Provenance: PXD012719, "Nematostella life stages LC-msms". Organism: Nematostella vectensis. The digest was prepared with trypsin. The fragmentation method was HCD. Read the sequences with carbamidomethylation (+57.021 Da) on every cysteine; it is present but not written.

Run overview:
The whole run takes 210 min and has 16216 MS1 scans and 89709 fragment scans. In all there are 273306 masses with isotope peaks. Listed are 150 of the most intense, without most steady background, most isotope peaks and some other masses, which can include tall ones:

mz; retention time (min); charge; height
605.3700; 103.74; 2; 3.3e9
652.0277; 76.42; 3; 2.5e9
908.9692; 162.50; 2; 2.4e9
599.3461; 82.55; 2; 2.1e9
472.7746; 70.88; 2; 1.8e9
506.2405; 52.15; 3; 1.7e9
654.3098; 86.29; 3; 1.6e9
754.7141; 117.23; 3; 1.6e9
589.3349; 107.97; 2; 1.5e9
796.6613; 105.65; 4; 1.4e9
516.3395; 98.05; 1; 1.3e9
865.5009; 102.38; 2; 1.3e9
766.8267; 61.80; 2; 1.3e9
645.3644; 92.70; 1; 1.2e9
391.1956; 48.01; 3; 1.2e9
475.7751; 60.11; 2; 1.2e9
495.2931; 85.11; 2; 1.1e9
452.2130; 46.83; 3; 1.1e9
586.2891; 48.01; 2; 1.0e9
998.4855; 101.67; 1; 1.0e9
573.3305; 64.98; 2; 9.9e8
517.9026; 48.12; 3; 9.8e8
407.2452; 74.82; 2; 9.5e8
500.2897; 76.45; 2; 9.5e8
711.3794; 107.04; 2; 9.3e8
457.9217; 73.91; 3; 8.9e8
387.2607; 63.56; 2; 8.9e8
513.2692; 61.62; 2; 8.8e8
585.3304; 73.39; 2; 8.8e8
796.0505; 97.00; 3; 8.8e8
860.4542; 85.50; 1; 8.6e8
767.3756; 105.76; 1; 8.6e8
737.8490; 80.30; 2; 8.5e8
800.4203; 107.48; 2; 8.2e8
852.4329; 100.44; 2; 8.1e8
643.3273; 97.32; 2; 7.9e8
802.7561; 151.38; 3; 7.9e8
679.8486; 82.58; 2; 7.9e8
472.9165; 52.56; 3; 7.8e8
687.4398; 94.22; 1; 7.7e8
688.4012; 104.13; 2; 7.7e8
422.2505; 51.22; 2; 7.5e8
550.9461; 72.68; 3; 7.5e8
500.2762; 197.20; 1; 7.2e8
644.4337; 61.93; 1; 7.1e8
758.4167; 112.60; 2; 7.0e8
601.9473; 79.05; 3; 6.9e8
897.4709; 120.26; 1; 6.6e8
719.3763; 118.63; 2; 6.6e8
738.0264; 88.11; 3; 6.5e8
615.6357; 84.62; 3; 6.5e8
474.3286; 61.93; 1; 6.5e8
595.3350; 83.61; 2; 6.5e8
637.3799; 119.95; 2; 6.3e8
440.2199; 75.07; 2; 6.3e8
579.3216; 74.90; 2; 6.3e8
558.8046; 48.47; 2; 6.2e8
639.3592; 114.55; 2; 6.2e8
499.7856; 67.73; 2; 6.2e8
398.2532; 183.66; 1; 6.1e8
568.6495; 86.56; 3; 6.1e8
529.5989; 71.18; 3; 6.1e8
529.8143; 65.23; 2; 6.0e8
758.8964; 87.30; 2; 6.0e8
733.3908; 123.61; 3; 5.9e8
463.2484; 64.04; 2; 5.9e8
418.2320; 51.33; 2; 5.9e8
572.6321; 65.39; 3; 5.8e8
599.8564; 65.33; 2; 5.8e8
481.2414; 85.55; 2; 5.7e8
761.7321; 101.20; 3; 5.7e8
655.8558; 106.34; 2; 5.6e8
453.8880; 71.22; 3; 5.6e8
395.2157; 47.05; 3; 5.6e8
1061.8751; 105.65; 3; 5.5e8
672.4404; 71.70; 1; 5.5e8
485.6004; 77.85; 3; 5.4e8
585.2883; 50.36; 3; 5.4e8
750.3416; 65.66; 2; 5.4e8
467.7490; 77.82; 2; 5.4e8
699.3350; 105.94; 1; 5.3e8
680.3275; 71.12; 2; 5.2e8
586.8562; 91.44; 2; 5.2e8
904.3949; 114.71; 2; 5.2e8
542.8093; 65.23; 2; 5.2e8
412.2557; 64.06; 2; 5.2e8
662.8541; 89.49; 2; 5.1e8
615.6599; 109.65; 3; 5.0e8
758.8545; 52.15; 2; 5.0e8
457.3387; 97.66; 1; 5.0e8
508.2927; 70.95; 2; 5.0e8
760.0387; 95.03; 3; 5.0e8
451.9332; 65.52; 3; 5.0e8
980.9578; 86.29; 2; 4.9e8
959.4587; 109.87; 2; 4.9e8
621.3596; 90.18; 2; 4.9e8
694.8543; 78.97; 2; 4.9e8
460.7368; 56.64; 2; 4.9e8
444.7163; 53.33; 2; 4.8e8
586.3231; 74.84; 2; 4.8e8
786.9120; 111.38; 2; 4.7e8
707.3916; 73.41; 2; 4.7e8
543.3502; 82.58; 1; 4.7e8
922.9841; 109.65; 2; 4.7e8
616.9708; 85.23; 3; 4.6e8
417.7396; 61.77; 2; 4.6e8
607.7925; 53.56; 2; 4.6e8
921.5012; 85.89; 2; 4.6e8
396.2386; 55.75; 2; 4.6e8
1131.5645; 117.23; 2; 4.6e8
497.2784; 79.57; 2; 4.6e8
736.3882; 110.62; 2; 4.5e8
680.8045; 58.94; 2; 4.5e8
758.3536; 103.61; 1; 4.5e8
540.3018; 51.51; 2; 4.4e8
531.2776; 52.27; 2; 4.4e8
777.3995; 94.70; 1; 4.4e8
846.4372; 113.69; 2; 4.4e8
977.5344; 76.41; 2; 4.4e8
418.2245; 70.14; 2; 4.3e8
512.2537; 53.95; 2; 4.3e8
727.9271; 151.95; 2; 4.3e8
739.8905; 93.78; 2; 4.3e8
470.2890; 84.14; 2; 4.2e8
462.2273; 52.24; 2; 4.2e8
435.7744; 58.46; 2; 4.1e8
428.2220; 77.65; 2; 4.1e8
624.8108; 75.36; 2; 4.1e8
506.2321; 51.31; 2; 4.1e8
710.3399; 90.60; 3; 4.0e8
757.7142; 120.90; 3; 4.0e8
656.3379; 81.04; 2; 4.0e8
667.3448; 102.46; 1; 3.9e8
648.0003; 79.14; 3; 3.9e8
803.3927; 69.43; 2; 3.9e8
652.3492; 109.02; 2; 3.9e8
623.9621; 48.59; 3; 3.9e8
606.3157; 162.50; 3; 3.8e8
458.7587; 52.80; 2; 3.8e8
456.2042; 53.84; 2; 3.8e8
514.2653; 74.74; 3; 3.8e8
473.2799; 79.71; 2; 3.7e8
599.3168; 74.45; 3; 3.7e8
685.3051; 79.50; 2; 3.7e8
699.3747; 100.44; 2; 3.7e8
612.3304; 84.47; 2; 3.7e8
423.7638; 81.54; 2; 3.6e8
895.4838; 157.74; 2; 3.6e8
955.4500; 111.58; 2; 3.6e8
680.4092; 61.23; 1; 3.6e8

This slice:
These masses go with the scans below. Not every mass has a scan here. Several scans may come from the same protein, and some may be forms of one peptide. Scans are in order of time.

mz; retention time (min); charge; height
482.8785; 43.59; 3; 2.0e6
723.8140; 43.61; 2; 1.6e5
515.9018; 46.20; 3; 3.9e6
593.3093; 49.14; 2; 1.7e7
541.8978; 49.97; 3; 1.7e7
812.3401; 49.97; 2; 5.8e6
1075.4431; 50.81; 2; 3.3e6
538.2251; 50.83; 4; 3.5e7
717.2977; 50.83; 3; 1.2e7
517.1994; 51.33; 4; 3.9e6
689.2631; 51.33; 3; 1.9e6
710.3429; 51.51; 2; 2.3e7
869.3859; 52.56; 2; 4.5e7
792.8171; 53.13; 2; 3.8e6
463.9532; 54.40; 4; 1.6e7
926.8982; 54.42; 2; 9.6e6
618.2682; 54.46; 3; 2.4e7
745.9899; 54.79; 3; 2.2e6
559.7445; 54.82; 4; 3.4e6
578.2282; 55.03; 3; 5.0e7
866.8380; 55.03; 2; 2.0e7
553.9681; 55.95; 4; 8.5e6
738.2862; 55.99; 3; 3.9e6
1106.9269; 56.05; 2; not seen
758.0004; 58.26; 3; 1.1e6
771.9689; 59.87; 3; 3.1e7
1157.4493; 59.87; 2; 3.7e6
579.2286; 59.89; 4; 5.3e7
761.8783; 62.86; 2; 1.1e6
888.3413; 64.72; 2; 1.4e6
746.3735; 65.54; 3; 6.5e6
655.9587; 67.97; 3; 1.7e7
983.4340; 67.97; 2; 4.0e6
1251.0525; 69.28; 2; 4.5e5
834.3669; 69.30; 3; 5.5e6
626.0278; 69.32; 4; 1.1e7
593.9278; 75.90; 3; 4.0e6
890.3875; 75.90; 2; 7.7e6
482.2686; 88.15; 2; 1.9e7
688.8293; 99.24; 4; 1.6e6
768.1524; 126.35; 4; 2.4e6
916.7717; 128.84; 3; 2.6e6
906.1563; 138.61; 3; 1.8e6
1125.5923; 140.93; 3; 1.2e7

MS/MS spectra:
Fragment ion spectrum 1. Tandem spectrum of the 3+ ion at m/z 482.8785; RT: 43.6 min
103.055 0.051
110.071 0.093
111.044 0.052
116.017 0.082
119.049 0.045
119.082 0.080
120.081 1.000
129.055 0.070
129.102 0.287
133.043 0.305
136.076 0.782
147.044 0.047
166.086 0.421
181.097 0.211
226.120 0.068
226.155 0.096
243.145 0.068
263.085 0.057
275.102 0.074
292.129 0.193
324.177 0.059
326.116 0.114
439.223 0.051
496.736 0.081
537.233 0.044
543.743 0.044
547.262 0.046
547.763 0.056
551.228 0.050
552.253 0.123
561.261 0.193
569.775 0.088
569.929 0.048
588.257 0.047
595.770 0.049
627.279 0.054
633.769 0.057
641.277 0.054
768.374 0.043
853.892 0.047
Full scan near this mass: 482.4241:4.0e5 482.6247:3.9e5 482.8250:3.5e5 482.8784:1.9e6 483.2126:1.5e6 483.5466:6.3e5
Interpreted peaks: 166.086: y1+, 326.116: y2+, 292.129: b2+, 768.374: b6+, 496.736: b8++, 561.261: b9++, 641.277: b10++, 633.769: y10-NH3++, 275.102: b2-NH3+, 552.253: b9-H2O++, 226.155: internal KP, 243.145: internal NK, 110.071: H immonium, 120.081: F immonium, 133.043: C(cam) immonium, 136.076: Y immonium
Leading candidate: YQNKPHHSECF
Posterior probability: 99%

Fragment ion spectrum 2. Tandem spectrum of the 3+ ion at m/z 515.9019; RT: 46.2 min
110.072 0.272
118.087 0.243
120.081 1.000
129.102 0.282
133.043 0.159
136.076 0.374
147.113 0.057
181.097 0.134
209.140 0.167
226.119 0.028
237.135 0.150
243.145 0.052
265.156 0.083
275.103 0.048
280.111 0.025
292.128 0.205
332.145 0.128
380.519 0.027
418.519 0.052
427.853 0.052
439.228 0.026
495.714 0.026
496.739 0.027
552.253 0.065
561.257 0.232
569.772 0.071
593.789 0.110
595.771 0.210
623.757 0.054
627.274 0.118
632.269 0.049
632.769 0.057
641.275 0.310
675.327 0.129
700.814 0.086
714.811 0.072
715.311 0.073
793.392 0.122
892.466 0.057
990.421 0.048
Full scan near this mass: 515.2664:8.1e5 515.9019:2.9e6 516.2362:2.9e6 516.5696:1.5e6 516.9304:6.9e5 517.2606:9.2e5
Compared with scan 1, the neutral mass is about 99.07 Da heavier. Recurring here: scan 1's b2+, b8++, b9++ and b10++. Moved by the same mass: that scan's y1+ to 265.156 (y2+ here).
Interpreted peaks: 118.087: y1+, 265.156: y2+, 292.128: b2+, 496.739: b8++, 561.257: b9++, 641.275: b10++, 714.811: b11++, 275.103: b2-NH3+, 552.253: b9-H2O++, 632.269: b10-H2O++, 632.769: b10-NH3++, 243.145: internal NK, 110.072: H immonium, 120.081: F immonium, 133.043: C(cam) immonium, 136.076: Y immonium, 715.311: b11++ iso1
Leading candidate: YQNKPHHSECFV
Posterior probability: 80%

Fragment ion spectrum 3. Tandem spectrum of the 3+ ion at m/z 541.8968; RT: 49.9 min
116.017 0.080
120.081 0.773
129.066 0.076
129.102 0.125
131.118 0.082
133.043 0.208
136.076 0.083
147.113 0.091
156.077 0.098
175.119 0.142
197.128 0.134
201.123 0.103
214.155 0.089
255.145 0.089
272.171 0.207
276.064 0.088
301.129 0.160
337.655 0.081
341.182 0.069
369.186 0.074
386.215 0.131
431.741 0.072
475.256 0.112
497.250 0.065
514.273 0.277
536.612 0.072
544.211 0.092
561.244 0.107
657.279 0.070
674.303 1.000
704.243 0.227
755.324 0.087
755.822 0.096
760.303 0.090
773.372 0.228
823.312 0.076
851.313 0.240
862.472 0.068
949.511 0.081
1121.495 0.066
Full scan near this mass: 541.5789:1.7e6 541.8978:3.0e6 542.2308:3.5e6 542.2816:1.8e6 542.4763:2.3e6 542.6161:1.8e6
Interpreted peaks: 175.119: y1+, 272.171: y2+, 386.215: y3+, 514.273: y4+, 674.303: y5+, 337.655: y5++, 773.372: y6+, 301.129: b2+, 544.211: b4+, 704.243: b5+, 851.313: b6+, 255.145: y2-NH3+, 369.186: y3-NH3+, 497.250: y4-NH3+, 657.279: y5-NH3+, 120.081: F immonium, 133.043: C(cam) immonium, 136.076: Y immonium
Leading candidate: YHNECFVCQNPR
Posterior probability: 99%

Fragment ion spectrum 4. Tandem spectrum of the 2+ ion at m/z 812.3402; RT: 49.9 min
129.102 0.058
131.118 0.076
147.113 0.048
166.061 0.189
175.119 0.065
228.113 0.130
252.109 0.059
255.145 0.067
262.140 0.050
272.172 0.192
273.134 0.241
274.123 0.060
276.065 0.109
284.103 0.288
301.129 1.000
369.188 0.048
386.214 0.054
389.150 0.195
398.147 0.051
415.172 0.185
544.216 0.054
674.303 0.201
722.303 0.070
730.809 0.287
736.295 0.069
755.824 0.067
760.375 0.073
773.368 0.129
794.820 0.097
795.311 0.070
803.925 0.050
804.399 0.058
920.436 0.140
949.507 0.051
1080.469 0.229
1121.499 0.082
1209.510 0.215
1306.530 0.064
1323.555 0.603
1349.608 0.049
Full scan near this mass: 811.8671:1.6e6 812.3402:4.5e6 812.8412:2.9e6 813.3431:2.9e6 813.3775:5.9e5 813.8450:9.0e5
Same neutral mass as scan 3, at another charge and at about the same time. Recurring here: that scan's b2+, b4+, y1+, y2+, y3+, y5+ and y6+.
Interpreted peaks: 175.119: y1+, 272.172: y2+, 386.214: y3+, 674.303: y5+, 773.368: y6+, 920.436: y7+, 1080.469: y8+, 1209.510: y9+, 1323.555: y10+, 730.809: y11++, 301.129: b2+, 415.172: b3+, 544.216: b4+, 255.145: y2-NH3+, 369.188: y3-NH3+, 1306.530: y10-NH3+, 722.303: y11-NH3++, 398.147: b3-NH3+, 273.134: a2+, 252.109: internal HN
Leading candidate: YHNECFVCQNPR
Posterior probability: 99%

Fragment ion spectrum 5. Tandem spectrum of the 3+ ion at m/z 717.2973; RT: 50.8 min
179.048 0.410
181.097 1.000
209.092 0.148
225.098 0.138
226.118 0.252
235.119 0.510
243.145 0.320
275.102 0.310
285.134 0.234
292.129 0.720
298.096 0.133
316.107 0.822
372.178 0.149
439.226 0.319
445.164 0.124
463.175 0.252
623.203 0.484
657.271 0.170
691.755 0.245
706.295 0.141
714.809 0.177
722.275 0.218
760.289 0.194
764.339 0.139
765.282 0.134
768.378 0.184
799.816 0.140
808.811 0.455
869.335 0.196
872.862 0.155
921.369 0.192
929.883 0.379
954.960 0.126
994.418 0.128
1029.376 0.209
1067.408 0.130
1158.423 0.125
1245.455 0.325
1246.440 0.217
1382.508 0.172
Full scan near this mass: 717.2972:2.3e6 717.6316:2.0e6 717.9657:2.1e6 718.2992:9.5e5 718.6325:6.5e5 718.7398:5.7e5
Compared with scan 1, this peptide measures about 703.26 Da heavier. Shared peaks include scan 1's b2+ and b6+. Moved by the same mass: scan 1's y1+ to 869.335 (y6+ here), y2+ to 1029.376 (y7+ here).
Interpreted peaks: 179.048: y1+, 316.107: y2+, 463.175: y3+, 623.203: y4+, 722.275: y5+, 869.335: y6+, 1029.376: y7+, 1158.423: y8+, 1245.455: y9+, 1382.508: y10+, 691.755: y10++, 760.289: y11++, 808.811: y12++, 872.862: y13++, 929.883: y14++, 292.129: b2+, 768.378: b6+, 714.809: b11++, 764.339: b12++, 298.096: y2-H2O+, 445.164: y3-H2O+, 799.816: y12-H2O++, 921.369: y14-NH3++, 275.102: b2-NH3+, 706.295: b11-NH3++, 225.098: internal HS, 235.119: internal PH, 243.145: internal NK, 285.134: internal FH, 372.178: internal PHH
Leading candidate: YQNKPHHSECFVCFHC
Posterior probability: 99%

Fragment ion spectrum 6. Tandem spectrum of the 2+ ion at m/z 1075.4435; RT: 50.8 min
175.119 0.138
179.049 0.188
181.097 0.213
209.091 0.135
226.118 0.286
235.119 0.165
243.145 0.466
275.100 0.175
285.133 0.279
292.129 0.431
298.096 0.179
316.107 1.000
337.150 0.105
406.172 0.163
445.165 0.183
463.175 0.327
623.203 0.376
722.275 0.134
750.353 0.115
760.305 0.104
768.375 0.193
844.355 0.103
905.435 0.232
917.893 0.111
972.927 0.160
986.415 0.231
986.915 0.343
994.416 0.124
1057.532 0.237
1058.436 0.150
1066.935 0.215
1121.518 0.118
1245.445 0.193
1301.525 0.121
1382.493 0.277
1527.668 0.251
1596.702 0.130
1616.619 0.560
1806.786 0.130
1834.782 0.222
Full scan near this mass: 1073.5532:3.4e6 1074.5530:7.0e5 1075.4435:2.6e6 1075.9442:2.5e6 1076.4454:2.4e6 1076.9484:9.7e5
Same neutral mass as scan 5, in a different charge state and at about the same time. Recurring here: scan 5's b6+, y1+, y2+, y3+, y4+, y5+, y9+ and y10+.
Interpreted peaks: 179.049: y1+, 316.107: y2+, 463.175: y3+, 623.203: y4+, 722.275: y5+, 1245.445: y9+, 1382.493: y10+, 1616.619: y12+, 292.129: b2+, 406.172: b3+, 768.375: b6+, 905.435: b7+, 1121.518: b9+, 1527.668: b12+, 844.355: b13++, 1834.782: b14+, 917.893: b14++, 986.415: b15++, 298.096: y2-H2O+, 445.165: y3-H2O+, 275.100: b2-NH3+, 1806.786: a14+, 1066.935: precursor-NH3++, 235.119: internal PH, 243.145: internal NK, 285.133: internal FH, 986.915: b15++ iso1
Leading candidate: YQNKPHHSECFVCFHC
Posterior probability: 99%

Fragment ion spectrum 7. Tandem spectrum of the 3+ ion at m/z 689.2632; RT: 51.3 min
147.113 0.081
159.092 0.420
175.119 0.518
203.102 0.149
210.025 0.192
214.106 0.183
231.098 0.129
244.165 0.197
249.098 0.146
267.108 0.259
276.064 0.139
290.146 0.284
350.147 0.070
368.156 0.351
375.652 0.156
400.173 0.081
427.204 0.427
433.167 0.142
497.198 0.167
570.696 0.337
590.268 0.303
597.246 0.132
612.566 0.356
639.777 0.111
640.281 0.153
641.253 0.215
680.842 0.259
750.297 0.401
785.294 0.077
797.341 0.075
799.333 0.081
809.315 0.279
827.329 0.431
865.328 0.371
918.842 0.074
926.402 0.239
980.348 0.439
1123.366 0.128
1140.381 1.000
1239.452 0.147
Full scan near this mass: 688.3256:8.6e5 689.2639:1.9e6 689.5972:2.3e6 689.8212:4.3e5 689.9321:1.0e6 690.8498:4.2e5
Interpreted peaks: 175.119: y1+, 290.146: y2+, 427.204: y3+, 214.106: y3++, 590.268: y4+, 750.297: y5+, 375.652: y5++, 865.328: y6+, 433.167: y6++, 980.348: y7+, 1140.381: y8+, 570.696: y8++, 1239.452: y9+, 785.294: y12++, 612.566: y14+++, 231.098: b2+, 368.156: b3+, 497.198: b4+, 641.253: b6+, 827.329: b7+, 926.402: b8+, 1123.366: y8-NH3+, 350.147: b3-H2O+, 809.315: b7-H2O+, 203.102: a2+, 799.333: a7+, 249.098: internal EH-H2O, 267.108: internal EH, 276.064: internal CD, 159.092: W immonium
Leading candidate: TEHEGSWVCDDCYHDR
Posterior probability: 99%

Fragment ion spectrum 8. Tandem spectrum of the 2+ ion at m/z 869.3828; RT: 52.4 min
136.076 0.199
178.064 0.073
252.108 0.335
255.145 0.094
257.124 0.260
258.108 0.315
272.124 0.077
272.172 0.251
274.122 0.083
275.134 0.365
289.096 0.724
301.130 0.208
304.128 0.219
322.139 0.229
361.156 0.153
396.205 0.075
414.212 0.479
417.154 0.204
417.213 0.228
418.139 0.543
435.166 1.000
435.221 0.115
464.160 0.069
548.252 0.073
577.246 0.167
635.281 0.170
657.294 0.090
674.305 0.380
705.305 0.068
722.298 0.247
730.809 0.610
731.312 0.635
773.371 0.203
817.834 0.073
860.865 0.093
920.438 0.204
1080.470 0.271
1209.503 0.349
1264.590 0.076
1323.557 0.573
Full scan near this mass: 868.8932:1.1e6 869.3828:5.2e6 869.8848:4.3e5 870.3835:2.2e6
Interpreted peaks: 272.172: y2+, 674.305: y5+, 773.371: y6+, 920.438: y7+, 1080.470: y8+, 1209.503: y9+, 1323.557: y10+, 730.809: y11++, 414.212: b3+, 657.294: b5+, 255.145: y2-NH3+, 722.298: y11-NH3++, 396.205: b3-H2O+, 136.076: Y immonium, 731.312: y11++ iso1
Leading candidate: LYHNECFVCQNPR isolated at M+1
Posterior probability: 99%

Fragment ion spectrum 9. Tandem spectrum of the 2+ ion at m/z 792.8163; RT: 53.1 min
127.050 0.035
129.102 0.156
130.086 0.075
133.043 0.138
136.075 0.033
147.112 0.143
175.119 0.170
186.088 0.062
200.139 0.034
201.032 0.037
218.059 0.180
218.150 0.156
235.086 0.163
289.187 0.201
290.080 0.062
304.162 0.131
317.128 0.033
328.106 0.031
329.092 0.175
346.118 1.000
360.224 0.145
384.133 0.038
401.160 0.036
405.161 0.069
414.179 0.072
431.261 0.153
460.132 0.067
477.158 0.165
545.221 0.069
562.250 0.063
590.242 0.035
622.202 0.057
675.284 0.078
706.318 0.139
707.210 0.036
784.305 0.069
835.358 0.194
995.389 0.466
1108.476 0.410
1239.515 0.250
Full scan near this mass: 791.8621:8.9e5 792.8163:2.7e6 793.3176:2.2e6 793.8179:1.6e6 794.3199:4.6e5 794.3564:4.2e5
Interpreted peaks: 147.112: y1+, 218.150: y2+, 289.187: y3+, 360.224: y4+, 431.261: y5+, 706.318: y7+, 835.358: y8+, 995.389: y9+, 1108.476: y10+, 1239.515: y11+, 218.059: b2+, 346.118: b3+, 477.158: b4+, 590.242: b5+, 129.102: y1-H2O+, 130.086: y1-NH3+, 200.139: y2-H2O+, 675.284: y12-H2O++, 328.106: b3-H2O+, 329.092: b3-NH3+, 460.132: b4-NH3+, 133.043: a1+, 562.250: a5+, 784.305: precursor-NH3++, 186.088: internal GQ, 290.080: internal CE, 317.128: internal GQM, 405.161: internal MLC
Leading candidate: CGQMLCECDAAAAK
Posterior probability: 99%

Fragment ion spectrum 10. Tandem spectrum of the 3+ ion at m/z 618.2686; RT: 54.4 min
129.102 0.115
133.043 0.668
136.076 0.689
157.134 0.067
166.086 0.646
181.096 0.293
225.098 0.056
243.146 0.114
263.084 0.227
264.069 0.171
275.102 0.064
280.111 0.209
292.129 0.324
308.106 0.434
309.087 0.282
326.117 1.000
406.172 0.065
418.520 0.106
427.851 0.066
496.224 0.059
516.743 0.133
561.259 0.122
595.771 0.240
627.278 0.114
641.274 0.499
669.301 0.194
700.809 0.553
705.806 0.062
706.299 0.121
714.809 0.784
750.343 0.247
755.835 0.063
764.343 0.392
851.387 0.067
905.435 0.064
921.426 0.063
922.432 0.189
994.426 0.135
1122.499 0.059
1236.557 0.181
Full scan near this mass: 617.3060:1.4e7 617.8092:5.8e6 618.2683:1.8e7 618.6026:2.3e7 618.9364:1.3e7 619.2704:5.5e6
Relative to scan 5, the neutral mass is about 297.09 Da lighter. The peaks in common include that scan's b2+, b11++ and b12++. Shifted by that mass: scan 5's y3+ to 166.086 (y1+ here), y4+ to 326.117 (y2+ here).
Interpreted peaks: 166.086: y1+, 326.117: y2+, 292.129: b2+, 406.172: b3+, 905.435: b7+, 561.259: b9++, 641.274: b10++, 714.809: b11++, 764.343: b12++, 308.106: y2-H2O+, 275.102: b2-NH3+, 705.806: b11-H2O++, 706.299: b11-NH3++, 755.835: b12-NH3++, 225.098: internal HS, 243.146: internal NK, 133.043: C(cam) immonium, 136.076: Y immonium
Leading candidate: YQNKPHHSECFVCF
Posterior probability: 99%

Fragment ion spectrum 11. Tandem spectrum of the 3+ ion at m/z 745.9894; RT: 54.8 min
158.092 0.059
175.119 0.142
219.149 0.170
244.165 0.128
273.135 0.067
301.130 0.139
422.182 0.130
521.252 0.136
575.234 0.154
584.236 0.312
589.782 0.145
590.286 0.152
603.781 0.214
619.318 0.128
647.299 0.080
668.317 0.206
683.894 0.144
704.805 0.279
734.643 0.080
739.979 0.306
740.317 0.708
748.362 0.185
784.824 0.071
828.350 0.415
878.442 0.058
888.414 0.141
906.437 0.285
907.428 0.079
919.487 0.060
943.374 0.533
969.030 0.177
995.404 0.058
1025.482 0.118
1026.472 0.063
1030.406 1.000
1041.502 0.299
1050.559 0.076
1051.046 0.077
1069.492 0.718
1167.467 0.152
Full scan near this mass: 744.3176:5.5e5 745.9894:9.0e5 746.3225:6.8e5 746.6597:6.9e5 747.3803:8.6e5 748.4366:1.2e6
Interpreted peaks: 175.119: y1+, 422.182: y3+, 521.252: y4+, 668.317: y5+, 828.350: y6+, 943.374: y7+, 1030.406: y8+, 1167.467: y9+, 584.236: y9++, 995.404: y16++, 619.318: b5+, 748.362: b6+, 906.437: b8+, 1069.492: b9+, 603.781: b10++, 647.299: b11++, 704.805: b12++, 784.824: b13++, 158.092: y1-NH3+, 575.234: y9-H2O++, 888.414: b8-H2O+, 219.149: a2+, 1041.502: a9+, 739.979: precursor-H2O+++, 740.317: precursor-NH3+++, 273.135: internal YH-CO, 301.130: internal YH
Leading candidate: FVTRDEGTYHSDCFVCSR
Posterior probability: 99%

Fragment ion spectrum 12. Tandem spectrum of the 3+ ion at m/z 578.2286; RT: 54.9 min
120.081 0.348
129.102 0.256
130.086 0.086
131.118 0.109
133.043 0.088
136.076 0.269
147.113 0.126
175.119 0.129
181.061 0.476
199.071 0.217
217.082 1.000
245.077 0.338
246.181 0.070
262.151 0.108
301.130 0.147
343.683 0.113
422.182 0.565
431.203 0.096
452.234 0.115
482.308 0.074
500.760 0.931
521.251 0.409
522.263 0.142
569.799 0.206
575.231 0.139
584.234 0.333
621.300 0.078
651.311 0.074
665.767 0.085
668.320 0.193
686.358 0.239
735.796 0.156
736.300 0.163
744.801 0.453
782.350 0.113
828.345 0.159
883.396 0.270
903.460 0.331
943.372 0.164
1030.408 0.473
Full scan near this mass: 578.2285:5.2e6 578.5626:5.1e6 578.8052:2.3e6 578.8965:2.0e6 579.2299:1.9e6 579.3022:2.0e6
Compared with scan 11, this peptide measures about 503.28 Da lighter. Recurring here: scan 11's y1+, y3+, y4+, y5+, y6+, y7+, y8+ and y9++. Moved by the same mass: that scan's b6+ to 245.077 (b2+ here).
Interpreted peaks: 175.119: y1+, 262.151: y2+, 422.182: y3+, 521.251: y4+, 668.320: y5+, 828.345: y6+, 943.372: y7+, 1030.408: y8+, 584.234: y9++, 665.767: y10++, 744.801: y12++, 245.077: b2+, 575.231: y9-H2O++, 735.796: y12-H2O++, 217.082: a2+, 301.130: internal YH, 120.081: F immonium, 133.043: C(cam) immonium, 136.076: Y immonium, 736.300: y12-H2O++ iso1
Leading candidate: DEGTYHSDCFVCSR
Posterior probability: 99%

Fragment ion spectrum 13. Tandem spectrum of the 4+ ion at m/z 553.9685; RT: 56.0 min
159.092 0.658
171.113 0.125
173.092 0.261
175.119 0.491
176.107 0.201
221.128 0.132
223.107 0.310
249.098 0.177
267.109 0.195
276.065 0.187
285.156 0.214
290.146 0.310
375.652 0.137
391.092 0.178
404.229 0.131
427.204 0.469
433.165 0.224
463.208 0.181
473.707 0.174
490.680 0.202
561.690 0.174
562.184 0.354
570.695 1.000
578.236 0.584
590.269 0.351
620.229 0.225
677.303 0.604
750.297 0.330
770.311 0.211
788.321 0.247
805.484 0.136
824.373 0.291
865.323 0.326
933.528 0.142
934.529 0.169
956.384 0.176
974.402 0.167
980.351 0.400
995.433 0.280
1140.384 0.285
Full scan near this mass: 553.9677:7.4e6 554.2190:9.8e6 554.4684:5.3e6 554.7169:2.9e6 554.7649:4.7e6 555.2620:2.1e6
Relative to scan 7, this peptide measures about 147.08 Da heavier. Recurring here: scan 7's y4+, y5+, y5++, y6+, y6++, y7+, y8+ and y8++. Moved by the same mass: that scan's b6+ to 788.321 (b7+ here), b7+ to 974.402 (b8+ here).
Interpreted peaks: 175.119: y1+, 290.146: y2+, 427.204: y3+, 590.269: y4+, 750.297: y5+, 375.652: y5++, 865.323: y6+, 433.165: y6++, 980.351: y7+, 490.680: y7++, 1140.384: y8+, 570.695: y8++, 620.229: y9++, 788.321: b7+, 974.402: b8+, 561.690: y8-H2O++, 562.184: y8-NH3++, 770.311: b7-H2O+, 956.384: b8-H2O+, 221.128: a2+, 249.098: internal EH-H2O, 267.109: internal EH, 276.065: internal CD, 391.092: internal CDD, 159.092: W immonium
Leading candidate: FTEHEGSWVCDDCYHDR
Posterior probability: 99%

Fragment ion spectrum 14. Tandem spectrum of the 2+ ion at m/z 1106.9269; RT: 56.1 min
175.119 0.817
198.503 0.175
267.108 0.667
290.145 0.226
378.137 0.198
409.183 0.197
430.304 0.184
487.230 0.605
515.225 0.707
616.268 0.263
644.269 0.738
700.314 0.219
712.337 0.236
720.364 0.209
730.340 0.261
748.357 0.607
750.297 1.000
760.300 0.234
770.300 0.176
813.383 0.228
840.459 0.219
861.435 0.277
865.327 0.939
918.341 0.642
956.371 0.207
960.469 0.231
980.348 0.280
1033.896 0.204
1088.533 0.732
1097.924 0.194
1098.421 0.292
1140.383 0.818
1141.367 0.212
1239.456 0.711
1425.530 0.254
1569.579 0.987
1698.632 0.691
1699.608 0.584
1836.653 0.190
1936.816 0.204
Same neutral mass as scan 13, in a different charge state and at about the same time. Shared peaks include scan 13's y1+, y2+, y5+, y6+, y7+ and y8+.
Interpreted peaks: 175.119: y1+, 290.145: y2+, 750.297: y5+, 865.327: y6+, 980.348: y7+, 1140.383: y8+, 1239.456: y9+, 1425.530: y10+, 1569.579: y12+, 1698.632: y13+, 918.341: y14++, 515.225: b4+, 644.269: b5+, 770.300: b7-H2O+, 487.230: a4+, 616.268: a5+, 1097.924: precursor-H2O++, 1098.421: precursor-NH3++, 267.108: internal EH
Leading candidate: FTEHEGSWVCDDCYHDR
Posterior probability: 99%

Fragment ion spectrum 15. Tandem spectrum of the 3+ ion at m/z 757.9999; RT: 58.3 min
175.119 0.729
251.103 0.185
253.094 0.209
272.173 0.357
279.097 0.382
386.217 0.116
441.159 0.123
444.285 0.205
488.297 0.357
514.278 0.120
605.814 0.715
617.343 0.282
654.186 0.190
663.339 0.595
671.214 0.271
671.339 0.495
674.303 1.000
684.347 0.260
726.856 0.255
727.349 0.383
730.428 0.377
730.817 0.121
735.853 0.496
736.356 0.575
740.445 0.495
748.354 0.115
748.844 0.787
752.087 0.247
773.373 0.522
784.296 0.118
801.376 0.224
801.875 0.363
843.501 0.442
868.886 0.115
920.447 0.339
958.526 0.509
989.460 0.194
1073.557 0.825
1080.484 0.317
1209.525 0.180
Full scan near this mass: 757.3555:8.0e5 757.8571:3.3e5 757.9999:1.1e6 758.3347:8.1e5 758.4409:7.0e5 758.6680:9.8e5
Compared with scan 3, the neutral mass is about 648.31 Da heavier. Shared peaks include that scan's y1+, y2+, y3+, y4+, y5+ and y6+.
Interpreted peaks: 175.119: y1+, 272.173: y2+, 386.217: y3+, 514.278: y4+, 674.303: y5+, 773.373: y6+, 920.447: y7+, 1080.484: y8+, 1209.525: y9+, 730.817: y11++, 868.886: y13++, 279.097: b2+, 251.103: a2+
Leading candidate: YDEKLYHNECFVCQNPR
Posterior probability: 99%

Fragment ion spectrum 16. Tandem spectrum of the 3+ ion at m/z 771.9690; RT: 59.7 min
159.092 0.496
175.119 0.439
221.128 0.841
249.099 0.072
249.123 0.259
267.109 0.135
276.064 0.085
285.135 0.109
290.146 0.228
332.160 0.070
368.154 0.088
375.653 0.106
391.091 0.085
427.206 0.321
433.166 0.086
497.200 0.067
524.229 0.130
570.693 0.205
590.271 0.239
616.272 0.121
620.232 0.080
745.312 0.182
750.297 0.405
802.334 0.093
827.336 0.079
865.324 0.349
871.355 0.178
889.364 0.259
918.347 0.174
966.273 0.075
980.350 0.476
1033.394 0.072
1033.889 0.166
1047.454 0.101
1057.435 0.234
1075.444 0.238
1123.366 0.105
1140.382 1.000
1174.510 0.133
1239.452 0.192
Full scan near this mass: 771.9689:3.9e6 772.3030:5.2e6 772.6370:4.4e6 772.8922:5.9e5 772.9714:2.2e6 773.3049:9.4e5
Relative to scan 13, this peptide measures about 101.04 Da heavier. Recurring here: that scan's y5+, y5++, y6+, y6++, y7+, y8+, y8++ and y9++. Moved by the same mass: scan 13's b7+ to 889.364 (b8+ here), b8+ to 1075.444 (b9+ here).
Interpreted peaks: 175.119: y1+, 290.146: y2+, 427.206: y3+, 590.271: y4+, 750.297: y5+, 375.653: y5++, 865.324: y6+, 433.166: y6++, 980.350: y7+, 1140.382: y8+, 570.693: y8++, 1239.452: y9+, 620.232: y9++, 918.347: y14++, 1033.394: y16++, 249.123: b2+, 616.272: b5+, 745.312: b6+, 802.334: b7+, 889.364: b8+, 1075.444: b9+, 1174.510: b10+, 1123.366: y8-NH3+, 332.160: b3-H2O+, 871.355: b8-H2O+, 1057.435: b9-H2O+, 221.128: a2+, 1047.454: a9+, 249.099: internal EH-H2O, 267.109: internal EH, 276.064: internal CD, 368.154: internal TEH, 391.091: internal CDD, 497.200: internal TEHE, 159.092: W immonium, 1033.889: y16++ iso1
Leading candidate: TFTEHEGSWVCDDCYHDR
Posterior probability: 99%

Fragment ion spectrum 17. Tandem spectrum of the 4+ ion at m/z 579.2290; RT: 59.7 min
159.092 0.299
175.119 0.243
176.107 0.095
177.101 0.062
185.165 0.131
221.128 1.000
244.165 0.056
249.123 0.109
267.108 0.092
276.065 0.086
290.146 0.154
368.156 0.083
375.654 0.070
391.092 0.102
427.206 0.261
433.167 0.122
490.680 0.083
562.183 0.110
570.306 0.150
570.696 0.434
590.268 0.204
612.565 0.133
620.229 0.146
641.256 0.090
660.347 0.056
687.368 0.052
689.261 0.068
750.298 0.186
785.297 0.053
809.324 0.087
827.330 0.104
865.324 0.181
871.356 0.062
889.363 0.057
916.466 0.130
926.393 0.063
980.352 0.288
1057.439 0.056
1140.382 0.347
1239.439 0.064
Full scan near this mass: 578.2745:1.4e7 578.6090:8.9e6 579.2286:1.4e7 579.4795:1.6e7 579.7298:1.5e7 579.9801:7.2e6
The same neutral mass as scan 16, at another charge and at about the same time. Recurring here: that scan's y5++, y6+, y6++, y7+, y8+, y8++, y9+ and y9++.
Interpreted peaks: 175.119: y1+, 290.146: y2+, 427.206: y3+, 590.268: y4+, 750.298: y5+, 375.654: y5++, 865.324: y6+, 433.167: y6++, 980.352: y7+, 490.680: y7++, 1140.382: y8+, 570.696: y8++, 1239.439: y9+, 620.229: y9++, 785.297: y12++, 612.565: y14+++, 689.261: y16+++, 249.123: b2+, 889.363: b8+, 562.183: y8-NH3++, 871.356: b8-H2O+, 1057.439: b9-H2O+, 221.128: a2+, 267.108: internal EH, 276.065: internal CD, 368.156: internal TEH, 391.092: internal CDD, 159.092: W immonium
Leading candidate: TFTEHEGSWVCDDCYHDR
Posterior probability: 99%

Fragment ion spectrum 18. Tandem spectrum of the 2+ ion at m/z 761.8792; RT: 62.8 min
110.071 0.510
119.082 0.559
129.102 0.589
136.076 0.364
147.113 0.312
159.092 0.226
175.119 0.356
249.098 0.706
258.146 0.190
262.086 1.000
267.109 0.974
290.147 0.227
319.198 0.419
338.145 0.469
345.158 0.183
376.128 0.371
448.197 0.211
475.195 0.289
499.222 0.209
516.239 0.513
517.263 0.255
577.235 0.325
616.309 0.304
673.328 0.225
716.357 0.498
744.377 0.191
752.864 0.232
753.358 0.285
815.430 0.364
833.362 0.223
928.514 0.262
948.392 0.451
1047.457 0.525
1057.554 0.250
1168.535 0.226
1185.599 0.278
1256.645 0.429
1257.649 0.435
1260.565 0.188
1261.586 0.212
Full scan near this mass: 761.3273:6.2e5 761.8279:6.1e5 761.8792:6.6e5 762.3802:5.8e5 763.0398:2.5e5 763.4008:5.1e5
Interpreted peaks: 175.119: y1+, 290.147: y2+, 516.239: y4+, 716.357: y6+, 815.430: y7+, 928.514: y8+, 1057.554: y9+, 1185.599: y10+, 1256.645: y11+, 267.109: b2+, 338.145: b3+, 499.222: y4-NH3+, 249.098: b2-H2O+, 448.197: b4-H2O+, 577.235: b5-H2O+, 752.864: precursor-H2O++, 753.358: precursor-NH3++, 110.071: H immonium, 1257.649: y11+ iso1
Leading candidate: EHAQELVSLPEDR
Posterior probability: 99%

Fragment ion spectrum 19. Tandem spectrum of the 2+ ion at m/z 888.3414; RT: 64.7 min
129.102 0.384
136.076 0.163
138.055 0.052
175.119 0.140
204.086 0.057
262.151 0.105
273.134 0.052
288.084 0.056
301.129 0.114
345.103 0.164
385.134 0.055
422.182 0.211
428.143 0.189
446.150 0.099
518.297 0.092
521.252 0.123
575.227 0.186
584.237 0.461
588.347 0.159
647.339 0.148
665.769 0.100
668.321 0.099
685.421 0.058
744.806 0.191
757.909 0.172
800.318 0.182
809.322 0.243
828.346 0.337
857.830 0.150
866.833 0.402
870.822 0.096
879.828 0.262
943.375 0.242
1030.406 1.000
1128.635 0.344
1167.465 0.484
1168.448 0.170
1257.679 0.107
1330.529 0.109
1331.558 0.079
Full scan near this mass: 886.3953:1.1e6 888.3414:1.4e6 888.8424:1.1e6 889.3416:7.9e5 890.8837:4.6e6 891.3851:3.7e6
Relative to scan 12, the neutral mass is about 43.00 Da heavier. Shared peaks include that scan's y4+, y5+, y6+, y7+, y8+, y9++, y10++ and y12++. Shifted by that mass: scan 12's b2+ to 288.084.
Interpreted peaks: 175.119: y1+, 262.151: y2+, 422.182: y3+, 521.252: y4+, 668.321: y5+, 828.346: y6+, 943.375: y7+, 1030.406: y8+, 1167.465: y9+, 584.237: y9++, 1330.529: y10+, 665.769: y10++, 744.806: y12++, 809.322: y13++, 288.084: b2+, 345.103: b3+, 446.150: b4+, 575.227: y9-H2O++, 800.318: y13-H2O++, 428.143: b4-H2O+, 879.828: precursor-NH3++, 273.134: internal YH-CO, 301.129: internal YH, 136.076: Y immonium
Leading candidate: [Carbamyl]-DEGTYHSDCFVCSR
Posterior probability: 90%

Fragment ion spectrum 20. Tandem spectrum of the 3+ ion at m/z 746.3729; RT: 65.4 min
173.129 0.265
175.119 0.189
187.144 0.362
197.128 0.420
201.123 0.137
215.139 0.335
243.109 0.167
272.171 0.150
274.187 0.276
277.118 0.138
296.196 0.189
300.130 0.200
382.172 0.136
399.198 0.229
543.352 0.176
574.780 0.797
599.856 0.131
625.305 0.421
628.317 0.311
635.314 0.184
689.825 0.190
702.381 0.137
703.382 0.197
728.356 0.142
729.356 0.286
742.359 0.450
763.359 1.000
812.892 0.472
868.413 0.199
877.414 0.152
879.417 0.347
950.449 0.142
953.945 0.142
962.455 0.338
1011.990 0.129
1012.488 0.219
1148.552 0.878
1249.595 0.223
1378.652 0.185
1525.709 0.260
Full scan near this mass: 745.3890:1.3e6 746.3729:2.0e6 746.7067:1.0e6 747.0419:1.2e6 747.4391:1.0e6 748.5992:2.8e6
Interpreted peaks: 175.119: y1+, 272.171: y2+, 628.317: y6+, 742.359: y7+, 879.417: y8+, 950.449: y9+, 1148.552: y11+, 574.780: y11++, 1249.595: y12+, 625.305: y12++, 1378.652: y13+, 689.825: y13++, 1525.709: y14+, 763.359: y14++, 812.892: y15++, 962.455: y18++, 1011.990: y19++, 215.139: b2+, 868.413: y16-NH3++, 953.945: y18-NH3++, 197.128: b2-H2O+, 296.196: b3-H2O+, 187.144: a2+, 173.129: internal TV-CO, 201.123: internal TV, 243.109: internal NQ, 277.118: internal FE, 300.130: internal GNQ, 399.198: internal VGNQ, 1012.488: y19++ iso1
Leading candidate: ITVGNQVFETPTAHNGANNPR
Posterior probability: 99%

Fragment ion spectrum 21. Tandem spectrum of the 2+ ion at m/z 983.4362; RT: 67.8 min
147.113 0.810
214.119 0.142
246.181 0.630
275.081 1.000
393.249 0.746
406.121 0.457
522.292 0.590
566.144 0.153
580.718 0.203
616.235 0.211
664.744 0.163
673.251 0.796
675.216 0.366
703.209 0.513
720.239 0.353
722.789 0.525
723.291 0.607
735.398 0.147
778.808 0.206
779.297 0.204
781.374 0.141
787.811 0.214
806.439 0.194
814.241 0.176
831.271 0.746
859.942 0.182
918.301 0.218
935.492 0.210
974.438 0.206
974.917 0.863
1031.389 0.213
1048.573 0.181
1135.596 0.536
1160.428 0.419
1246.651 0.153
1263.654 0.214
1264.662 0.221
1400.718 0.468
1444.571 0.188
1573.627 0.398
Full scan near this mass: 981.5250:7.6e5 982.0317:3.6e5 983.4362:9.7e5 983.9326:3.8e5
Interpreted peaks: 147.113: y1+, 246.181: y2+, 393.249: y3+, 522.292: y4+, 735.398: y6+, 806.439: y7+, 935.492: y8+, 1048.573: y9+, 1135.596: y10+, 1263.654: y11+, 1400.718: y12+, 275.081: b2+, 406.121: b3+, 566.144: b4+, 703.209: b5+, 831.271: b6+, 918.301: b7+, 1031.389: b8+, 1160.428: b9+, 580.718: b9++, 616.235: b10++, 673.251: b11++, 1444.571: b12+, 722.789: b12++, 1573.627: b13+, 814.241: b6-NH3+, 664.744: b11-NH3++, 778.808: b13-NH3++, 675.216: a5+, 974.438: precursor-H2O++, 974.917: precursor-NH3++, 214.119: internal NV, 723.291: b12++ iso1, 1264.662: y11+ iso1
Leading candidate: CNMCHQSLEANVEFVK
Posterior probability: 99%

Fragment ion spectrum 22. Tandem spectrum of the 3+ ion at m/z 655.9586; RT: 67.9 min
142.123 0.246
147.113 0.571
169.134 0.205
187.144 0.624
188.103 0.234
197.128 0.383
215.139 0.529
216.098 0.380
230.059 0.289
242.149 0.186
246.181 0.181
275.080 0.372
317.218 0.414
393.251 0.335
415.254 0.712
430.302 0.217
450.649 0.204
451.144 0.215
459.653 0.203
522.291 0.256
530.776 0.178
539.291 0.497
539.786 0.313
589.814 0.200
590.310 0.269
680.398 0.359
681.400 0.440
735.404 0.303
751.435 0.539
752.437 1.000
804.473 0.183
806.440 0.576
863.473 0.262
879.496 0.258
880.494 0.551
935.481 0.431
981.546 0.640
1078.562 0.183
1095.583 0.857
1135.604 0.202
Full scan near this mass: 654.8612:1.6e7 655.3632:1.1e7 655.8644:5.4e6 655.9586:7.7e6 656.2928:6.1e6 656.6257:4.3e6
The same neutral mass as scan 21, at another charge and at about the same time. Recurring here: scan 21's y1+, y2+, y3+, y4+, y6+, y7+, y8+ and y10+.
Interpreted peaks: 147.113: y1+, 246.181: y2+, 393.251: y3+, 197.128: y3++, 522.291: y4+, 735.404: y6+, 806.440: y7+, 935.481: y8+, 1135.604: y10+, 275.080: b2+, 459.653: b7++, 450.649: b7-H2O++, 451.144: b7-NH3++
Leading candidate: CNMCHQSLEANVEFVK
Posterior probability: 99%
Likely interfering peptide: LTNTQASYLGIK, 2+, precursor 654.86. Ions: 215.139: b2+, 317.218: y3+, 430.302: y4+, 680.398: y6+, 751.435: y7+, 879.496: y8+

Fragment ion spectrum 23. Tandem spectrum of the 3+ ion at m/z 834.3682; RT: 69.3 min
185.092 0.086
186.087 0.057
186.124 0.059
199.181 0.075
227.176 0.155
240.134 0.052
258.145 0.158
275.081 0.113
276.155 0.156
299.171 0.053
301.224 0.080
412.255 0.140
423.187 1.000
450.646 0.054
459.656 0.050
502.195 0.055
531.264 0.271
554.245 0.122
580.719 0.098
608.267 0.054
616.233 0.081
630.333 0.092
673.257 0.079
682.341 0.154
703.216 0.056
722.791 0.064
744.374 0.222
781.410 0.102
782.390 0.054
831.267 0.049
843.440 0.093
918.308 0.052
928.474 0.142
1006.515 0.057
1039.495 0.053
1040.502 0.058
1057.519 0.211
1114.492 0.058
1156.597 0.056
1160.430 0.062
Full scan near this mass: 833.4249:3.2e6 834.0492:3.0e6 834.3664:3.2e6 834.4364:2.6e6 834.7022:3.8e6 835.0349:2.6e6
Compared with scan 21, the neutral mass is about 535.22 Da heavier. Shared peaks include scan 21's b5+, b6+, b7+, b9+, b9++, b10++, b11++ and b12++. Moved by the same mass: that scan's y1+ to 682.341 (y5+ here), y2+ to 781.410 (y6+ here), y3+ to 928.474 (y7+ here), y4+ to 1057.519 (y8+ here).
Interpreted peaks: 276.155: y2+, 554.245: y4+, 682.341: y5+, 781.410: y6+, 928.474: y7+, 1057.519: y8+, 1156.597: y9+, 275.081: b2+, 703.216: b5+, 831.267: b6+, 918.308: b7+, 459.656: b7++, 1160.430: b9+, 580.719: b9++, 616.233: b10++, 673.257: b11++, 722.791: b12++, 258.145: y2-H2O+, 1040.502: y8-NH3+, 450.646: b7-H2O++, 186.087: internal AN
Leading candidate: CNMCHQSLEANVEFVKYDEK
Posterior probability: 99%

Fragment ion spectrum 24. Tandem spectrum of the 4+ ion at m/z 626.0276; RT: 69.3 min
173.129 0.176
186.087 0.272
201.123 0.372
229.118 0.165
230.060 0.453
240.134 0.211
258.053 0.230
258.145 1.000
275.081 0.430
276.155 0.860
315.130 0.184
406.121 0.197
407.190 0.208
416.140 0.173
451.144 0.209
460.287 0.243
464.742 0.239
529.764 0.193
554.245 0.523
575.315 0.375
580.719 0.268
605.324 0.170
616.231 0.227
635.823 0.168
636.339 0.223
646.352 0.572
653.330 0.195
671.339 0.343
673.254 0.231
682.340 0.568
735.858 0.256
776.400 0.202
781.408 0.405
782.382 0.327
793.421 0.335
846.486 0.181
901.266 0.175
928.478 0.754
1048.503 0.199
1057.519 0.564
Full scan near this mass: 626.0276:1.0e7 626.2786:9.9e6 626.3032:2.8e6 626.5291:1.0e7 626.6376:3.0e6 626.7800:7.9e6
Same neutral mass as scan 23, in a different charge state and at about the same time. Shared peaks include scan 23's b10++, b11++, y2+, y4+, y5+, y6+, y7+ and y8+.
Interpreted peaks: 276.155: y2+, 554.245: y4+, 682.340: y5+, 781.408: y6+, 928.478: y7+, 464.742: y7++, 1057.519: y8+, 635.823: y10++, 671.339: y11++, 735.858: y12++, 275.081: b2+, 406.121: b3+, 416.140: b6++, 580.719: b9++, 616.231: b10++, 673.254: b11++, 258.145: y2-H2O+, 258.053: b2-NH3+, 901.266: b7-NH3+, 451.144: b7-NH3++, 173.129: internal SL-CO, 186.087: internal AN, 201.123: internal SL, 229.118: internal VE, 315.130: internal EAN, 407.190: internal KYD
Leading candidate: CNMCHQSLEANVEFVKYDEK
Posterior probability: 99%

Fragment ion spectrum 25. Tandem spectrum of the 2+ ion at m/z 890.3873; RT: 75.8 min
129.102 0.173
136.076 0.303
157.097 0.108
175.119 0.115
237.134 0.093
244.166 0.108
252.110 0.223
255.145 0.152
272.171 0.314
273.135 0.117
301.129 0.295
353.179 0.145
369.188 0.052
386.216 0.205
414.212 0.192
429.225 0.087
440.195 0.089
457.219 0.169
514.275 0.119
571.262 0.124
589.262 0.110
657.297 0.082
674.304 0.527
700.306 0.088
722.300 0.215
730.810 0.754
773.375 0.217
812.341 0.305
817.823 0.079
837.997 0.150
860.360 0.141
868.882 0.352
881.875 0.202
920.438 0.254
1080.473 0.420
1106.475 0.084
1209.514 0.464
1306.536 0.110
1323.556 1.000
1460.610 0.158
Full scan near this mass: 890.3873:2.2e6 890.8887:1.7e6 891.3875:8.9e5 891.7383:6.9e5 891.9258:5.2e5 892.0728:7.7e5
Against scan 3, the neutral mass is about 156.09 Da heavier. Recurring here: that scan's y1+, y2+, y3+, y4+, y5+ and y6+. Shifted by that mass: that scan's b2+ to 457.219 (b3+ here), b4+ to 700.306 (b5+ here).
Interpreted peaks: 175.119: y1+, 272.171: y2+, 386.216: y3+, 514.275: y4+, 674.304: y5+, 773.375: y6+, 920.438: y7+, 1080.473: y8+, 1209.514: y9+, 1323.556: y10+, 1460.610: y11+, 730.810: y11++, 812.341: y12++, 157.097: b1+, 457.219: b3+, 571.262: b4+, 700.306: b5+, 1106.475: b8+, 255.145: y2-NH3+, 369.188: y3-NH3+, 1306.536: y10-NH3+, 722.300: y11-NH3++, 129.102: a1+, 429.225: a3+, 881.875: precursor-NH3++, 252.110: internal HN, 273.135: internal YH-CO, 301.129: internal YH, 136.076: Y immonium
Leading candidate: [Carbamyl]-LYHNECFVCQNPR
Posterior probability: 90%

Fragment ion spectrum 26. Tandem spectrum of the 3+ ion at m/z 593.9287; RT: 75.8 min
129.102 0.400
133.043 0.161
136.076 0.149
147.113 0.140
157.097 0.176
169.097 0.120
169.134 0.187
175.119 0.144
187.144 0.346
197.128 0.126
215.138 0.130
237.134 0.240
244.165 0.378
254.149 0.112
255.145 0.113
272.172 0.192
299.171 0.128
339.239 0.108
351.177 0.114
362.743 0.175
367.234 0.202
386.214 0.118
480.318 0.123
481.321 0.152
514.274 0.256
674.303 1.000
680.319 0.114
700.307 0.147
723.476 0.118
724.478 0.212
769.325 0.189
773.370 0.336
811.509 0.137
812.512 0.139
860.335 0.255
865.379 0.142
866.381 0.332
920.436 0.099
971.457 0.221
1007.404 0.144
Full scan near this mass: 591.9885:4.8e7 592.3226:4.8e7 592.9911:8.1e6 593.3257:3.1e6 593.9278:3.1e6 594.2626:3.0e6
The same neutral mass as scan 25, at another charge and at about the same time. Shared peaks include scan 25's b5+, y1+, y2+, y3+, y4+, y5+, y6+ and y7+.
Interpreted peaks: 175.119: y1+, 272.172: y2+, 386.214: y3+, 514.274: y4+, 674.303: y5+, 773.370: y6+, 920.436: y7+, 157.097: b1+, 700.307: b5+, 860.335: b6+, 1007.404: b7+, 255.145: y2-NH3+, 129.102: a1+, 133.043: C(cam) immonium, 136.076: Y immonium
Leading candidate: [Carbamyl]-LYHNECFVCQNPR
Posterior probability: 85%

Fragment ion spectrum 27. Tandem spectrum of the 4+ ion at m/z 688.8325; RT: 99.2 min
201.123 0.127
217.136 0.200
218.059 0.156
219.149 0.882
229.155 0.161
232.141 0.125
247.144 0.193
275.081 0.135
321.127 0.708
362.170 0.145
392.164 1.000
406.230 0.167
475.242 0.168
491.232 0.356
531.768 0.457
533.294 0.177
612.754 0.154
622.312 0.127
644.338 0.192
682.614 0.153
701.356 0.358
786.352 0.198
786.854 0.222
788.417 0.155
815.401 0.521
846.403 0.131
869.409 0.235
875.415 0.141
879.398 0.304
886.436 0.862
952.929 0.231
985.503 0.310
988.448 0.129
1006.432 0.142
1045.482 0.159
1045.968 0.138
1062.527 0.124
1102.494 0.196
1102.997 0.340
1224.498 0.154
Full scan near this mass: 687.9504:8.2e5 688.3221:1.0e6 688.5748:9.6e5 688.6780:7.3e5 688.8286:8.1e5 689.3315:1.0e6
Interpreted peaks: 406.230: y4+, 788.417: y8+, 786.352: y14++, 879.398: y15++, 952.929: y16++, 988.448: y17++, 1045.482: y18++, 1102.494: y19++, 247.144: b2+, 362.170: b3+, 219.149: a2+, 786.854: y14++ iso1, 1102.997: y19++ iso1
Leading candidate: FVDAINNAFWEDMDRHPAVDTASK isolated at M+3
Posterior probability: 75%
Runners-up: FVDAINN[Deamidated]AFWEDMDRHPAVDTASK isolated at M+2 (prob. 10%); FVDAIN[Deamidated]NAFWEDMDRHPAVDTASK isolated at M+2 (prob. 5%)
The extra dalton could be deamidation or an isotope peak.

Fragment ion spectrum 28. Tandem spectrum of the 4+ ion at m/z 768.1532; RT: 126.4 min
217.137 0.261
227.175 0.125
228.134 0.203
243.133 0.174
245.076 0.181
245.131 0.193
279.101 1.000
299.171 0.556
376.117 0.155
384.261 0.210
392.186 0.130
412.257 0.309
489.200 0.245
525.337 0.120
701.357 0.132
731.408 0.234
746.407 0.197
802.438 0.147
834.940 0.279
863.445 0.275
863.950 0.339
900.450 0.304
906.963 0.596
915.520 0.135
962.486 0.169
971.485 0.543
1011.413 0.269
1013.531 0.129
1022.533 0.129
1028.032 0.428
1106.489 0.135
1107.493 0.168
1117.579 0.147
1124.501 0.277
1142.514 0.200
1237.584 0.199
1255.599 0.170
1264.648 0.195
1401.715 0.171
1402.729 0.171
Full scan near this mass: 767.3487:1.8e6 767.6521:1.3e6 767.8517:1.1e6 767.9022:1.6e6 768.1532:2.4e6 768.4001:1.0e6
Interpreted peaks: 731.408: y7+, 802.438: y8+, 915.520: y9+, 1117.579: y11+, 1264.648: y12+, 1401.715: y13+, 701.357: y13++, 834.940: y16++, 863.445: y17++, 906.963: y18++, 971.485: y19++, 1028.032: y20++, 299.171: b3+, 412.257: b4+, 525.337: b5+, 900.450: b8+, 1013.531: b9+, 962.486: y19-H2O++, 384.261: a4+, 217.137: internal IM-CO, 227.175: internal II, 228.134: internal NI, 243.133: internal EI, 245.076: internal DE, 245.131: internal IM, 376.117: internal MDE, 489.200: internal IMDE, 863.950: y17++ iso1, 1402.729: y13+ iso1
Leading candidate: LANIIMDEILESGPAVHFSDIAGVDNAKK isolated at M+2
Posterior probability: 99%

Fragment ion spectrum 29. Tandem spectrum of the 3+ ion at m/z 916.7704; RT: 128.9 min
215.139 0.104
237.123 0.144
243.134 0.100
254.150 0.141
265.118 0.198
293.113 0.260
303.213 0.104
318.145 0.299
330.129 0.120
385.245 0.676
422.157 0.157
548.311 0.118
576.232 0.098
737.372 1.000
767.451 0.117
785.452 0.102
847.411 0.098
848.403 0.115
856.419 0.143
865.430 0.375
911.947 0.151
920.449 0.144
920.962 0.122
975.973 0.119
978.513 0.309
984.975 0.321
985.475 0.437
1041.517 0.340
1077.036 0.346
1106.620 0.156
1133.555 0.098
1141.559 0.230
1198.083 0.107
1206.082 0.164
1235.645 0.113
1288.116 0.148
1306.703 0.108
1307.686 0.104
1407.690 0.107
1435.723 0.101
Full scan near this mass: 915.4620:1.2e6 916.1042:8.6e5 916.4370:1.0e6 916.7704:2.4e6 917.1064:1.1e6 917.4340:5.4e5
Interpreted peaks: 737.372: y6+, 865.430: y7+, 978.513: y8+, 1106.620: y9+, 1235.645: y10+, 1306.703: y11+, 1435.723: y12+, 856.419: y14++, 920.449: y15++, 984.975: y16++, 1041.517: y17++, 1077.036: y18++, 1141.559: y19++, 1206.082: y20++, 848.403: y7-NH3+, 847.411: y14-H2O++, 911.947: y15-NH3++, 975.973: y16-H2O++, 318.145: b3-H2O+, 576.232: b5-H2O+, 215.139: internal LE-CO, 237.123: internal TY-CO, 243.134: internal LE, 265.118: internal TY, 293.113: internal YE, 330.129: internal EEA, 422.157: internal YEE, 985.475: y16++ iso1
Leading candidate: ATYEEALEQFEEAEKLQPNFFGR isolated at M+2
Posterior probability: 99%

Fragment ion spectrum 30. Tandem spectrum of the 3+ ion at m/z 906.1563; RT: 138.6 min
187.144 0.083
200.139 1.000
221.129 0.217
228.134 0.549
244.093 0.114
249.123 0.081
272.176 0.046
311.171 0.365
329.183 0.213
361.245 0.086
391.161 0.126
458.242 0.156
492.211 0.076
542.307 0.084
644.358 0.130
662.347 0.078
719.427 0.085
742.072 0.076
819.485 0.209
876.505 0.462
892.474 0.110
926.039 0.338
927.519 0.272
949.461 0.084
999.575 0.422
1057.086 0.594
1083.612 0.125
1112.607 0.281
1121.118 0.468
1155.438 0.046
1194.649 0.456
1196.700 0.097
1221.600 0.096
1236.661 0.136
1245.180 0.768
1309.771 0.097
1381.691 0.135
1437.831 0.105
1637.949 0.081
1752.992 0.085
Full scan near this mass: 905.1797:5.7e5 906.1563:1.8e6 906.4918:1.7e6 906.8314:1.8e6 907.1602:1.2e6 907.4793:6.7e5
Interpreted peaks: 361.245: y3+, 644.358: y6+, 927.519: y9+, 1083.612: y10+, 542.307: y10++, 1196.700: y11+, 1309.771: y12+, 1437.831: y13+, 719.427: y13++, 1637.949: y15+, 819.485: y15++, 876.505: y16++, 926.039: y17++, 999.575: y18++, 1057.086: y19++, 1121.118: y20++, 1194.649: y21++, 1245.180: y22++, 228.134: b2+, 329.183: b3+, 1112.607: y20-NH3++, 1236.661: y22-NH3++, 311.171: b3-H2O+, 458.242: b4-H2O+, 200.139: a2+, 221.129: internal TF-CO, 244.093: internal QD, 249.123: internal TF, 391.161: internal FQD, 492.211: internal TFQD
Leading candidate: NITFQDFVNSLQIIRPSVGPETLK
Posterior probability: 90%

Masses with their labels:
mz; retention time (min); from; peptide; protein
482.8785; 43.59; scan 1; YQNKPHHSECF; LIM zinc-binding domain-containing protein (A7SQ31)
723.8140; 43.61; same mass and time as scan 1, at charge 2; YQNKPHHSECF; LIM zinc-binding domain-containing protein (A7SQ31)
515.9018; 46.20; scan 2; YQNKPHHSECFV (uncertain); LIM zinc-binding domain-containing protein (A7SQ31), if the peptide is right
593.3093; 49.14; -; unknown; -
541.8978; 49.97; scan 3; YHNECFVCQNPR; LIM zinc-binding domain-containing protein (A7SQ31)
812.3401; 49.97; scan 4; YHNECFVCQNPR; LIM zinc-binding domain-containing protein (A7SQ31)
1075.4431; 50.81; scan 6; YQNKPHHSECFVCFHC; LIM zinc-binding domain-containing protein (A7SQ31)
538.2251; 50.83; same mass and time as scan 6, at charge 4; YQNKPHHSECFVCFHC; LIM zinc-binding domain-containing protein (A7SQ31)
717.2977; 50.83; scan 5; YQNKPHHSECFVCFHC; LIM zinc-binding domain-containing protein (A7SQ31)
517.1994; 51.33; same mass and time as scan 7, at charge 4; TEHEGSWVCDDCYHDR; LIM zinc-binding domain-containing protein (A7SQ31)
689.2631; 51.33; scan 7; TEHEGSWVCDDCYHDR; LIM zinc-binding domain-containing protein (A7SQ31)
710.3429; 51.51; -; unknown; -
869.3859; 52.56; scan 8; LYHNECFVCQNPR isolated at M+1; LIM zinc-binding domain-containing protein (A7SQ31)
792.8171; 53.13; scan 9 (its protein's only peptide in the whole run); CGQMLCECDAAAAK; Phospholipase A2 (A7SNJ7) (rests on one peptide)
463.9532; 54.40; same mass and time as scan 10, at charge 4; YQNKPHHSECFVCF; LIM zinc-binding domain-containing protein (A7SQ31)
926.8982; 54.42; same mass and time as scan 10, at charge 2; YQNKPHHSECFVCF; LIM zinc-binding domain-containing protein (A7SQ31)
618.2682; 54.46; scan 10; YQNKPHHSECFVCF; LIM zinc-binding domain-containing protein (A7SQ31)
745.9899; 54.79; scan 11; FVTRDEGTYHSDCFVCSR; LIM zinc-binding domain-containing protein (A7SQ31)
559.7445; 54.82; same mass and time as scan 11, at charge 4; FVTRDEGTYHSDCFVCSR; LIM zinc-binding domain-containing protein (A7SQ31)
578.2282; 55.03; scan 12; DEGTYHSDCFVCSR; LIM zinc-binding domain-containing protein (A7SQ31)
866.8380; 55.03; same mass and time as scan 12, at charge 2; DEGTYHSDCFVCSR; LIM zinc-binding domain-containing protein (A7SQ31)
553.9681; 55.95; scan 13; FTEHEGSWVCDDCYHDR; LIM zinc-binding domain-containing protein (A7SQ31)
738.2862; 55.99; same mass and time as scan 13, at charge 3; FTEHEGSWVCDDCYHDR; LIM zinc-binding domain-containing protein (A7SQ31)
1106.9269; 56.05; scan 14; FTEHEGSWVCDDCYHDR; LIM zinc-binding domain-containing protein (A7SQ31)
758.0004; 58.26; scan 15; YDEKLYHNECFVCQNPR; LIM zinc-binding domain-containing protein (A7SQ31)
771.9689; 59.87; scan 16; TFTEHEGSWVCDDCYHDR; LIM zinc-binding domain-containing protein (A7SQ31)
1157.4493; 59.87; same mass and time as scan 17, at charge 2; TFTEHEGSWVCDDCYHDR; LIM zinc-binding domain-containing protein (A7SQ31)
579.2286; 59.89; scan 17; TFTEHEGSWVCDDCYHDR; LIM zinc-binding domain-containing protein (A7SQ31)
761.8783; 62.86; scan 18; EHAQELVSLPEDR; Ubiquinone biosynthesis monooxygenase COQ6, mitochondrial (A7RWT5)
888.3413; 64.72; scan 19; [Carbamyl]-DEGTYHSDCFVCSR; LIM zinc-binding domain-containing protein (A7SQ31)
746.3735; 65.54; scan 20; ITVGNQVFETPTAHNGANNPR; C2 domain-containing protein (A7T4P5)
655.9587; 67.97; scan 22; CNMCHQSLEANVEFVK; LIM zinc-binding domain-containing protein (A7SQ31)
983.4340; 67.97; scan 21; CNMCHQSLEANVEFVK; LIM zinc-binding domain-containing protein (A7SQ31)
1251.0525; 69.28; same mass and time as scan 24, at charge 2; CNMCHQSLEANVEFVKYDEK; LIM zinc-binding domain-containing protein (A7SQ31)
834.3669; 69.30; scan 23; CNMCHQSLEANVEFVKYDEK; LIM zinc-binding domain-containing protein (A7SQ31)
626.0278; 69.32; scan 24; CNMCHQSLEANVEFVKYDEK; LIM zinc-binding domain-containing protein (A7SQ31)
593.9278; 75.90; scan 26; [Carbamyl]-LYHNECFVCQNPR; LIM zinc-binding domain-containing protein (A7SQ31)
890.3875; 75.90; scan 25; [Carbamyl]-LYHNECFVCQNPR; LIM zinc-binding domain-containing protein (A7SQ31)
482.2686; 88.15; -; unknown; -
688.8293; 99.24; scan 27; FVDAINNAFWEDMDRHPAVDTASK isolated at M+3 (uncertain); Ubiquinone biosynthesis monooxygenase COQ6, mitochondrial (A7RWT5)
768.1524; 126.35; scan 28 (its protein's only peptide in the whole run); LANIIMDEILESGPAVHFSDIAGVDNAKK isolated at M+2; v1g144095 (rests on one peptide)
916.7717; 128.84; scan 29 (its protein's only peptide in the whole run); ATYEEALEQFEEAEKLQPNFFGR isolated at M+2; Regulator of microtubule dynamics protein 1 (A7SP21) (rests on one peptide)
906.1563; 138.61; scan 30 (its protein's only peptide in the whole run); NITFQDFVNSLQIIRPSVGPETLK; v1g144095 (rests on one peptide)
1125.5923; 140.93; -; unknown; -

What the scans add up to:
- Scans 1, 3, 4, 5, 6, 7, 8, 10, 11, 12, 13, 14, 15, 16, 17, 19, 21, 22, 23, 24, 25 and 26: 13 peptides of LIM zinc-binding domain-containing protein (NEMVEDRAFT_v1g127058, A7SQ31). These scans cover residues 3-18, 61-78, 87-104 and 109-141 of its 165 residues. Scan 2 may belong here too.
- Scans 18 and 27: 2 peptides of Ubiquinone biosynthesis monooxygenase COQ6, mitochondrial (NEMVEDRAFT_v1g182839, A7RWT5). These scans cover residues 281-317 of its 475 residues.
- Scans 28 and 30: 2 peptides of Spastin (v1g144095, A7T395). These scans cover residues 306-334 and 561-584 of its 597 residues.